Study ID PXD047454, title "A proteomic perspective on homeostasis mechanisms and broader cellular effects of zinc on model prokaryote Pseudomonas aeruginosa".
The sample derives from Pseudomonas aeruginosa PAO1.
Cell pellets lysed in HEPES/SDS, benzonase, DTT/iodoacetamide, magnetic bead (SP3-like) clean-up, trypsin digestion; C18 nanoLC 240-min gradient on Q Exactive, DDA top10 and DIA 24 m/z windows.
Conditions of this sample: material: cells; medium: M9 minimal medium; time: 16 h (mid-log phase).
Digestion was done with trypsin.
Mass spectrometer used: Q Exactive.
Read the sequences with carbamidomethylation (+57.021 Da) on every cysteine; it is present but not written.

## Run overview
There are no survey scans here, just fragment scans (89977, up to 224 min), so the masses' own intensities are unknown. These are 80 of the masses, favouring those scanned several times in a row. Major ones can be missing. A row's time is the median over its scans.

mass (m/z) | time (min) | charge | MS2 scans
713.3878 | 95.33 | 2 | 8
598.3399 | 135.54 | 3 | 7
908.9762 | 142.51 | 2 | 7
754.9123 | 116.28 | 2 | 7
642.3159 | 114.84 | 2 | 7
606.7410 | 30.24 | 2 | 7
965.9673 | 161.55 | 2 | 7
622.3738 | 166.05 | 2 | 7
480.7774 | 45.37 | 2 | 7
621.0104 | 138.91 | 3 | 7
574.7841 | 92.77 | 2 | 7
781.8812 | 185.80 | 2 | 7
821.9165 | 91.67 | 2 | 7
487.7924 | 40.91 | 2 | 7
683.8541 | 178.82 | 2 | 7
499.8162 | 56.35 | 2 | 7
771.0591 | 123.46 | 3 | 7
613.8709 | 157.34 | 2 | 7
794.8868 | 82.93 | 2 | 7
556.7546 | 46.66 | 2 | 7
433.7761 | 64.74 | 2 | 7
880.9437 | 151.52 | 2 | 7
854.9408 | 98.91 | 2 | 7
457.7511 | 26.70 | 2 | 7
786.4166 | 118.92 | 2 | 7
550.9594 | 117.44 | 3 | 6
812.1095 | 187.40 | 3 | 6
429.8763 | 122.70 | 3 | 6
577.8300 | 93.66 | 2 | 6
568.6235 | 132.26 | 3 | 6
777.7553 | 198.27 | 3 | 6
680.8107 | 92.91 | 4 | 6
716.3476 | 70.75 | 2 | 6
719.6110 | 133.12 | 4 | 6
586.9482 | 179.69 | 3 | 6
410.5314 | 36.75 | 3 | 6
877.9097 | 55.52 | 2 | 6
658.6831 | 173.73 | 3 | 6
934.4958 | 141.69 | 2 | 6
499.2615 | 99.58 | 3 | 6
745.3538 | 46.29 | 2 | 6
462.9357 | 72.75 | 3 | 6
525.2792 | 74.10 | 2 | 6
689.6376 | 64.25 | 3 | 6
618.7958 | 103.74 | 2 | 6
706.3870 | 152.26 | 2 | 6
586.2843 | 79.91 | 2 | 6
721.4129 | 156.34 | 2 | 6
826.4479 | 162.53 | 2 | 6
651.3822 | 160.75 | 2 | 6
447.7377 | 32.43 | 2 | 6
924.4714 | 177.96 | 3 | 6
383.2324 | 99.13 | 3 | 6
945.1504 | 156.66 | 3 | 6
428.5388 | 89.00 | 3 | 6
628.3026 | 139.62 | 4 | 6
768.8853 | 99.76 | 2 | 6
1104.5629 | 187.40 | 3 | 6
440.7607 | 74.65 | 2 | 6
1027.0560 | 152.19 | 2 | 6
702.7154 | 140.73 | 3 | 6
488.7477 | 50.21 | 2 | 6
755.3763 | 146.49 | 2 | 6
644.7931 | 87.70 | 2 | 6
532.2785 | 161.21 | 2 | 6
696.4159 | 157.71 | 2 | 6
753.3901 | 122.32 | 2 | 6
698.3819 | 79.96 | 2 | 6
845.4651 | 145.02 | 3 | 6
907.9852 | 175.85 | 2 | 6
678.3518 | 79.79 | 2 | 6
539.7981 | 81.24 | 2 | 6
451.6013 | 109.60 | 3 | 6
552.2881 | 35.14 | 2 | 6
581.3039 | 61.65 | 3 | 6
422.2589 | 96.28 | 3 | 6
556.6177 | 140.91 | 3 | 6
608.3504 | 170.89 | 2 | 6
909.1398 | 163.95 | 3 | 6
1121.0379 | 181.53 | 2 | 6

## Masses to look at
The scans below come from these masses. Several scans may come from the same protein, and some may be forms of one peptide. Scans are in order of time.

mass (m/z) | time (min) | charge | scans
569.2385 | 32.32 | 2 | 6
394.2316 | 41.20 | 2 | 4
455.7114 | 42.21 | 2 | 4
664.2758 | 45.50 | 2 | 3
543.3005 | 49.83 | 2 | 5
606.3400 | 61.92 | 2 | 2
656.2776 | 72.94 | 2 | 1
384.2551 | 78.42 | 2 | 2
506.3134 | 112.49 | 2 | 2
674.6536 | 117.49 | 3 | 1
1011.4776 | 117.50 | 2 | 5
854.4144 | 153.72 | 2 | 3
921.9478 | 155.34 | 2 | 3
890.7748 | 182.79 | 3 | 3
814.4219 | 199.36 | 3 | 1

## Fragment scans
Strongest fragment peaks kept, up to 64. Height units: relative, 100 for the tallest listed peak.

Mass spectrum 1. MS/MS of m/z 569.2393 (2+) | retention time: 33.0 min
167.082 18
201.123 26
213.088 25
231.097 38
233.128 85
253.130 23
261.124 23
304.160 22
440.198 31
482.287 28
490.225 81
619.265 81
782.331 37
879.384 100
Fragment annotation:
y2 +ER	304.16
y4 +GE	490.23
y5 +E	619.27
y6 +Y	782.33
y7 +P	879.38
y7²⁺	440.20
a2	231.10
internal-PY-CO	233.13
internal-PY	261.12
Proposed peptide: EEPYEGEER
Certainty: 0.99
From: 2,3-bisphosphoglycerate-independent phosphoglycerate mutase (gpmI, Q9HU53)

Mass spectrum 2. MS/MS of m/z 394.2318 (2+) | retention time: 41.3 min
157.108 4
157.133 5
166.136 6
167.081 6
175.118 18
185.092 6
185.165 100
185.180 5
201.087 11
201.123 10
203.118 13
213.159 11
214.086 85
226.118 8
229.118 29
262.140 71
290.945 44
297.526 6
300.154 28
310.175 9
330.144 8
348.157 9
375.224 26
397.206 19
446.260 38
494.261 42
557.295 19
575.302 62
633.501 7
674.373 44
Fragment annotation:
y2 +DK	262.14
y3 +L	375.22
y4 +A	446.26
y5 +E	575.30
y6 +V	674.37
b2 +IV	213.16
y5-H2O	557.30
a2	185.17
internal-EA	201.09
internal-VE-CO	201.12
internal-VE	229.12
internal-VEA	300.15
Proposed peptide: IVEALDK
Certainty: 0.98
From: 2,3-bisphosphoglycerate-independent phosphoglycerate mutase (gpmI, Q9HU53)

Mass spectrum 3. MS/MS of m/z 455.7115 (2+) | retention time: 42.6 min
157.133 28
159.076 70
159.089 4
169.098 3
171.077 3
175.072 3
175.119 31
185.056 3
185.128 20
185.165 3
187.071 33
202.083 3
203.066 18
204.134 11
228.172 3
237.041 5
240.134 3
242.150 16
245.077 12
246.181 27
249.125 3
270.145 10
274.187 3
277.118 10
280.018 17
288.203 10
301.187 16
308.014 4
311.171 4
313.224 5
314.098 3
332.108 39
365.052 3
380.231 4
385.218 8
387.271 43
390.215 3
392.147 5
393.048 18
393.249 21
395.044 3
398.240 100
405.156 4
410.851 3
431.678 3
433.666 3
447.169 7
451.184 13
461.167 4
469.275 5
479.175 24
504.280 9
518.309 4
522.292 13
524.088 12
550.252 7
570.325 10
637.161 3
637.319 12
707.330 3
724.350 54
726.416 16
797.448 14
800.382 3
Fragment annotation:
y2 +VK	246.18
y3 +F	393.25
y4 +E	522.29
y5 +D	637.32
y6 +S	724.35
b2 +GE	187.07
y2-H2O	228.17
y4-H2O	504.28
y6-NH3	707.33
a2	159.08
internal-ESD-H2O	314.10
internal-ESD	332.11
internal-DEF	392.15
internal-SDEF	479.18
Proposed peptide: GESDEFVK
Certainty: 0.99
From: 2,3-bisphosphoglycerate-independent phosphoglycerate mutase (gpmI, Q9HU53)

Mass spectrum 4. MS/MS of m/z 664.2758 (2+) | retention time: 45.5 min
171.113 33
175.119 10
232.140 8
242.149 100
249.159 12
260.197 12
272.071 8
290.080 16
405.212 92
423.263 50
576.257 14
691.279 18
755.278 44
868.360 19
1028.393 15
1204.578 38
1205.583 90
Fragment annotation:
y1 +R	175.12
y2 +G	232.14
y6	755.28
y7 +L	868.36
y8 +C	1028.39
b2 +AV	171.11
y5-CH4SO	576.26
y6-CH4SO	691.28
Proposed peptide: AVECLDTCM[Oxidation]GR
Certainty: 0.99
From: 2,3-bisphosphoglycerate-independent phosphoglycerate mutase (gpmI, Q9HU53)

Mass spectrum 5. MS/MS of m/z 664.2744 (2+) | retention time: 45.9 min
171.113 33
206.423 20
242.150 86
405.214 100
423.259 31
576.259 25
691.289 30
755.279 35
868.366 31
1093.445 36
Same precursor as scan 4 and at about the same time. Recurring here: that scan's b2, y6 and y7.
Fragment annotation:
y6	755.28
y7 +L	868.37
b2 +AV	171.11
y5-CH4SO	576.26
y9-CH4SO	1093.45
Proposed peptide: AVECLDTCM[Oxidation]GR
Certainty: 0.90
From: 2,3-bisphosphoglycerate-independent phosphoglycerate mutase (gpmI, Q9HU53)

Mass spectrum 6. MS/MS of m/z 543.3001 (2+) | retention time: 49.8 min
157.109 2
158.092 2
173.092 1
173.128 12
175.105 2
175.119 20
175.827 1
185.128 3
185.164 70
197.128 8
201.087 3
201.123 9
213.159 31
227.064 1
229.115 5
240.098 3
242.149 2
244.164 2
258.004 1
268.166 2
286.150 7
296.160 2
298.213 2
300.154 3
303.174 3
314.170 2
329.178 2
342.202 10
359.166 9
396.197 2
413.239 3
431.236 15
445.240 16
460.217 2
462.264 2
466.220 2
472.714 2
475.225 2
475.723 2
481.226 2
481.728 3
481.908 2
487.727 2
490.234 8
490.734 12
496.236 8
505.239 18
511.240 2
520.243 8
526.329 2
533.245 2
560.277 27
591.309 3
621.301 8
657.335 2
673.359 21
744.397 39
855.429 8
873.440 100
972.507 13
Fragment annotation:
y1 +R	175.12
y2 +Q	303.17
y3 +Q	431.24
y4 +E	560.28
y5 +I	673.36
y6 +A	744.40
y7 +E	873.44
y8 +V	972.51
b2 +IV	213.16
b3 +E	342.20
b4 +A	413.24
y1-H2O	157.11
y1-NH3	158.09
y2-NH3	286.15
y7-H2O	855.43
a2	185.16
internal-EA-CO	173.09
internal-AI	185.13
internal-EA	201.09
internal-EAI-H2O	296.16
internal-VEA	300.15
internal-EAI	314.17
Proposed peptide: IVEAIEQQR
Certainty: 0.99
From: 2,3-bisphosphoglycerate-independent phosphoglycerate mutase (gpmI, Q9HU53)

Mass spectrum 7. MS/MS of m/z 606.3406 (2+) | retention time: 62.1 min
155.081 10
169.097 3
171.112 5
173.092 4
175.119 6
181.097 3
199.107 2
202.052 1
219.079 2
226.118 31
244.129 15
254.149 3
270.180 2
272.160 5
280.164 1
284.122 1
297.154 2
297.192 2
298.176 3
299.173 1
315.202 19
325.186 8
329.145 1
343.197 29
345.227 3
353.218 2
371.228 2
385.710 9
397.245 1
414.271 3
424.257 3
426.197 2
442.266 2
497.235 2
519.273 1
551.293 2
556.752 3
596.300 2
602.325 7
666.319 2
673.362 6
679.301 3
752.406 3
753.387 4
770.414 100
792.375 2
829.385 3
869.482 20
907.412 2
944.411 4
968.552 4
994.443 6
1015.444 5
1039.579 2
Fragment annotation:
y1 +R	175.12
y3 +AV	345.23
y6 +GAE	602.33
y7 +A	673.36
y8 +P	770.41
y8²⁺	385.71
y9 +V	869.48
y10 +V	968.55
y11 +A	1039.58
b2 +AT	173.09
b3 +A	244.13
b4 +V	343.20
b5 +V	442.27
y8-H2O	752.41
y8-NH3	753.39
b2-H2O	155.08
b3-H2O	226.12
b4-H2O	325.19
b5-H2O	424.26
a4	315.20
a5	414.27
internal-PA	169.10
internal-AV	171.11
internal-TAV-H2O	254.15
internal-AVV	270.18
internal-TAV	272.16
internal-PAGA	297.15
internal-AGAE	329.15
internal-TAVV	371.23
internal-PAGAE	426.20
internal-PAGAEA	497.24
Proposed peptide: ATAVVPAGAEAVR
Certainty: 0.99
From: 2,3-bisphosphoglycerate-independent phosphoglycerate mutase (gpmI, Q9HU53)
Probably co-isolated: TPADYDYNVR [z=2] - b2 199.11, y4 551.29, y5 666.32, y6 829.39, y7 944.41, y8 1015.44

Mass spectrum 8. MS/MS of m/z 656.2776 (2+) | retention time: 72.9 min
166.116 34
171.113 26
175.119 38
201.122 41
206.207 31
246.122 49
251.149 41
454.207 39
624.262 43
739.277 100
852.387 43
Compared with scan 4, this peptide measures about 16.00 Da lighter. Shared peaks include scan 4's b2 and y1. Shifted by that mass: scan 4's y6 to 739.28.
Fragment annotation:
y1 +R	175.12
y5	624.26
y6 +D	739.28
b2 +AV	171.11
Proposed peptide: AVECLDTCMGR
Certainty: 0.90
From: 2,3-bisphosphoglycerate-independent phosphoglycerate mutase (gpmI, Q9HU53)

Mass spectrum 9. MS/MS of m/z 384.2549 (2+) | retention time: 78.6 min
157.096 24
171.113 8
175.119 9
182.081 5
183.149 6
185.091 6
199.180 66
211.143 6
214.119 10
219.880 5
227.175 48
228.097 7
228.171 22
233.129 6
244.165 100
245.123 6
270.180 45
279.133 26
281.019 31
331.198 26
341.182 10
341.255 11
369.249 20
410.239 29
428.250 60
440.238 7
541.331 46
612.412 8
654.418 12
Fragment annotation:
y2 +PK	244.17
y3 +S	331.20
y4 +P	428.25
y5 +I	541.33
y6 +L	654.42
b2 +IL	227.18
y4-H2O	410.24
a2	199.18
internal-PS-CO	157.10
internal-IP-CO	183.15
internal-PS	185.09
internal-IP	211.14
Proposed peptide: ILIPSPK
Certainty: 0.99
From: 2,3-bisphosphoglycerate-independent phosphoglycerate mutase (gpmI, Q9HU53)

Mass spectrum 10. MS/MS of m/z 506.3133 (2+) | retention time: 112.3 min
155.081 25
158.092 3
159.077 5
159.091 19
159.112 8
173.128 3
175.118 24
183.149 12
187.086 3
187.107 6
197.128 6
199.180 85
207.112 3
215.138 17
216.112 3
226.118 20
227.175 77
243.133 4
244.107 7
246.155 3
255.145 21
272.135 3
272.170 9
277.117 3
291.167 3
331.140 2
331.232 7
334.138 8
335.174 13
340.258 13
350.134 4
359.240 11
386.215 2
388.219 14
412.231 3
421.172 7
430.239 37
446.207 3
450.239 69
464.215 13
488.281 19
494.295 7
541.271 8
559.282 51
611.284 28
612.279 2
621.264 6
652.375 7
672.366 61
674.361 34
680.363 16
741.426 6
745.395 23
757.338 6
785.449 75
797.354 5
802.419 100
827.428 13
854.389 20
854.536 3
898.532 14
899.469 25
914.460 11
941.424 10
Fragment annotation:
y1 +R	175.12
y2 +P	272.17
y4 +GT	430.24
y5 +E	559.28
y6 +L	672.37
y7 +L	785.45
y8 +L	898.53
b2 +IL	227.18
b3 +L	340.26
y1-NH3	158.09
y2-NH3	255.15
y4-H2O	412.23
y4-NH3²⁺	207.11
y5-H2O	541.27
a2	199.18
internal-GT	159.08
internal-LE-CO	215.14
internal-LE	243.13
Proposed peptide: ILLLEGTPR
Certainty: 0.99
From: Bacterial ferritin (ftnA, Q9HWF9)
Probably co-isolated: VSFGEYALK [z=2] - b2 187.11, y3 331.23, y4 494.30, y6 680.36, y7 827.43, y8 914.46

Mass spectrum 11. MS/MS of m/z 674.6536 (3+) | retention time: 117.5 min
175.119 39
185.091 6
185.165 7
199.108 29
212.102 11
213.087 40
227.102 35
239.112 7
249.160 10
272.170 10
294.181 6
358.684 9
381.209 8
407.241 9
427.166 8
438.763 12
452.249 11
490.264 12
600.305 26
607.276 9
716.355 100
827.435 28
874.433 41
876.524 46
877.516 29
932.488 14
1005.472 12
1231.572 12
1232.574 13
Fragment annotation:
y1 +R	175.12
y4 +VTD	490.26
y6 +PE	716.36
y6²⁺	358.68
y8 +SA	874.43
y9 +M	1005.47
y11 +PE	1231.57
y11-H2O²⁺	607.28
y11 M+1	1232.57
Proposed peptide: VATYDLQPEMSAPEVTDR
Certainty: 0.90
From: 2,3-bisphosphoglycerate-independent phosphoglycerate mutase (gpmI, Q9HU53)

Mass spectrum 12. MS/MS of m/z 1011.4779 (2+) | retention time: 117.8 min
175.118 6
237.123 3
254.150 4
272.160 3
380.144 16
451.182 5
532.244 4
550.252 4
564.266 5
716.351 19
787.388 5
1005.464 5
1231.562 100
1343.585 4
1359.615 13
Same neutral mass as scan 11, in a different charge state and at about the same time. Shared peaks include that scan's y1, y6, y9 and y11.
Fragment annotation:
y1 +R	175.12
y6	716.35
y7 +A	787.39
y9 +MS	1005.46
y11 +PE	1231.56
y12 +Q	1359.62
b3 +VAT	272.16
b5 +YD	550.25
b3-H2O	254.15
b5-H2O	532.24
internal-TYD	380.14
internal-ATYD	451.18
Proposed peptide: VATYDLQPEMSAPEVTDR
Certainty: 0.90
From: 2,3-bisphosphoglycerate-independent phosphoglycerate mutase (gpmI, Q9HU53)

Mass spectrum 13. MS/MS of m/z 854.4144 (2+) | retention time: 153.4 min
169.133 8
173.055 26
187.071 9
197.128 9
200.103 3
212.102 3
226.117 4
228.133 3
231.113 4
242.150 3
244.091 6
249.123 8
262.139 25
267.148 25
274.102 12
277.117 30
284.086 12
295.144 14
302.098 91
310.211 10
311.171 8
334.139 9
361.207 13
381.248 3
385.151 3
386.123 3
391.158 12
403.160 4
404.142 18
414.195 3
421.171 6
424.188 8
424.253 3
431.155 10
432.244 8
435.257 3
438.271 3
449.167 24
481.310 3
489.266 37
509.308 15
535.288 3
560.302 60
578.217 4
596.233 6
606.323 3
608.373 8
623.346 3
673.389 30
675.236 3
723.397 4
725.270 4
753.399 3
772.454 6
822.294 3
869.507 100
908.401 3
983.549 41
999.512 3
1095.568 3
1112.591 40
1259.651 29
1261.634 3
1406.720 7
Fragment annotation:
y2 +DK	262.14
y3 +V	361.21
y4 +A	432.24
y5 +G	489.27
y6 +A	560.30
y7 +I	673.39
y8 +V	772.45
y9 +P	869.51
y9²⁺	435.26
y10 +N	983.55
y11 +E	1112.59
y12 +F	1259.65
y13 +F	1406.72
b2 +DG	173.06
b3 +E	302.10
b4 +F	449.17
b5 +F	596.23
b6 +E	725.27
y11-NH3	1095.57
b3-H2O	284.09
b4-H2O	431.16
b7-NH3	822.29
a3	274.10
a4	421.17
internal-PV-CO	169.13
internal-GE	187.07
internal-PV	197.13
internal-AGA	200.10
internal-NP	212.10
internal-GAV	228.13
internal-IAG	242.15
internal-EN	244.09
internal-EF-CO	249.12
internal-FF-CO	267.15
internal-EF	277.12
internal-FF	295.14
internal-PVI	310.21
internal-NPV	311.17
internal-GEF	334.14
internal-PVIA	381.25
internal-FEN	391.16
internal-EFF	424.19
internal-NPVI	424.25
internal-PVIAG	438.27
internal-PVIAGA	509.31
Proposed peptide: DGEFFENPVIAGAVDK
Certainty: 0.99
From: 2,3-bisphosphoglycerate-independent phosphoglycerate mutase (gpmI, Q9HU53)

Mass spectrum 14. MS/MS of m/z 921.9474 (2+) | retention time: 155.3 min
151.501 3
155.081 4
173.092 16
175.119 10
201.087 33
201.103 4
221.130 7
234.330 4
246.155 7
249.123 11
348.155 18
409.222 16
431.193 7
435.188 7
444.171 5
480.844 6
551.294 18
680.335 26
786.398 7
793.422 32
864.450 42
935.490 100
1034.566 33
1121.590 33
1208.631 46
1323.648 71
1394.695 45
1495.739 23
Fragment annotation:
y1 +R	175.12
y2 +A	246.16
y3 +Y	409.22
y5 +AA	551.29
y6 +E	680.34
y7 +L	793.42
y8 +A	864.45
y9 +A	935.49
y10 +V	1034.57
y11 +S	1121.59
y12 +S	1208.63
y13 +D	1323.65
y14 +A	1394.70
y15 +T	1495.74
b2 +AE	201.09
b3 +F	348.16
b4-H2O	431.19
a2	173.09
internal-FT-CO	221.13
internal-FT	249.12
internal-FTAD	435.19
Proposed peptide: AEFTADSSVAALEAAYAR
Certainty: 0.99
From: 2,3-bisphosphoglycerate-independent phosphoglycerate mutase (gpmI, Q9HU53)

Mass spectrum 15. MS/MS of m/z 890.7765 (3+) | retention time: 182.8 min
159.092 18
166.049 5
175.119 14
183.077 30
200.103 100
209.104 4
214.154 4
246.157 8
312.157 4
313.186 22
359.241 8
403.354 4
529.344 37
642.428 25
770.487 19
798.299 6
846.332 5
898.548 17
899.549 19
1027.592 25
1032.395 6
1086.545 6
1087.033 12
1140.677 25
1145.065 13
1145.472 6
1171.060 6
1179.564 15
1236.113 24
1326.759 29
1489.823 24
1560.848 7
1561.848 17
Fragment annotation:
y1 +R	175.12
y2 +A	246.16
y3 +I	359.24
y5 +GL	529.34
y6 +L	642.43
y7 +Q	770.49
y8 +Q	898.55
y9 +E	1027.59
y10 +L	1140.68
y11 +W	1326.76
y12 +Y	1489.82
y13 +A	1560.85
y18²⁺	1086.55
y20²⁺ +AD	1179.56
y21²⁺ +L	1236.11
b2 +AQ	200.10
b3 +L	313.19
y20-NH3²⁺	1171.06
b2-NH3	183.08
internal-HA	209.10
imm W	159.09
y8 M+1	899.55
Proposed peptide: AQLADTEEDHAYWLEQQLGLIAR
Certainty: 0.99
From: Bacterial ferritin (ftnA, Q9HWF9)

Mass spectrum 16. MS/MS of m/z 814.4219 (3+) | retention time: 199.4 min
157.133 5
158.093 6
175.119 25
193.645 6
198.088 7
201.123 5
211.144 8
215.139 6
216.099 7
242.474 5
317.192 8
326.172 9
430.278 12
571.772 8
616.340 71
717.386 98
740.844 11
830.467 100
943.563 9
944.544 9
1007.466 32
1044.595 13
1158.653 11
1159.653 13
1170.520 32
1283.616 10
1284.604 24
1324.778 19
Fragment annotation:
y1 +R	175.12
y3 +AA	317.19
y4 +L	430.28
y6 +GE	616.34
y7 +T	717.39
y8 +L	830.47
y9 +L	943.56
y10 +T	1044.60
y11 +N	1158.65
b9	1007.47
b10 +Y	1170.52
b11 +L	1283.62
y1-NH3	158.09
b13-H2O²⁺	740.84
internal-NT-H2O	198.09
internal-TL	215.14
internal-NT	216.10
internal-PEV	326.17
y11 M+1	1159.65
Proposed peptide: MQGHPEVIDYLNTLLTGELAAR
Certainty: 0.99
From: Bacterial ferritin (ftnA, Q9HWF9)

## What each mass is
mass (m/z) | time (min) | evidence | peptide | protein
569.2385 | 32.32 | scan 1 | EEPYEGEER | gpmI
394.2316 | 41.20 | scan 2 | IVEALDK | gpmI
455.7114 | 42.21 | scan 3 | GESDEFVK | gpmI
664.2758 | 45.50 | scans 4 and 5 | AVECLDTCM[Oxidation]GR | gpmI
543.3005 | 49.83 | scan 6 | IVEAIEQQR | gpmI
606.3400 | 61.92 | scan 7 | ATAVVPAGAEAVR | gpmI
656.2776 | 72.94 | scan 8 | AVECLDTCMGR | gpmI
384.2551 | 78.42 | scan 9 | ILIPSPK | gpmI
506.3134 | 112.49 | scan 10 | ILLLEGTPR | ftnA
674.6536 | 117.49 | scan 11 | VATYDLQPEMSAPEVTDR | gpmI
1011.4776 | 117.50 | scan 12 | VATYDLQPEMSAPEVTDR | gpmI
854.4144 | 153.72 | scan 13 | DGEFFENPVIAGAVDK | gpmI
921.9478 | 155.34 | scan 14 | AEFTADSSVAALEAAYAR | gpmI
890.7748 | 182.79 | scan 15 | AQLADTEEDHAYWLEQQLGLIAR | ftnA
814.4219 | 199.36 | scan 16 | MQGHPEVIDYLNTLLTGELAAR | ftnA

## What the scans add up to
- Scans 1, 2, 3, 4, 5, 6, 7, 8, 9, 11, 12, 13 and 14: 10 peptides of 2,3-bisphosphoglycerate-independent phosphoglycerate mutase (gpmI, Q9HU53). These scans cover residues 90-105, 212-250, 350-392 and 418-435 of its 515 residues.
- Scans 10, 15 and 16: 3 peptides of Bacterial ferritin (ftnA, Q9HWF9). These scans cover residues 1-22, 62-70 and 121-143 of its 154 residues.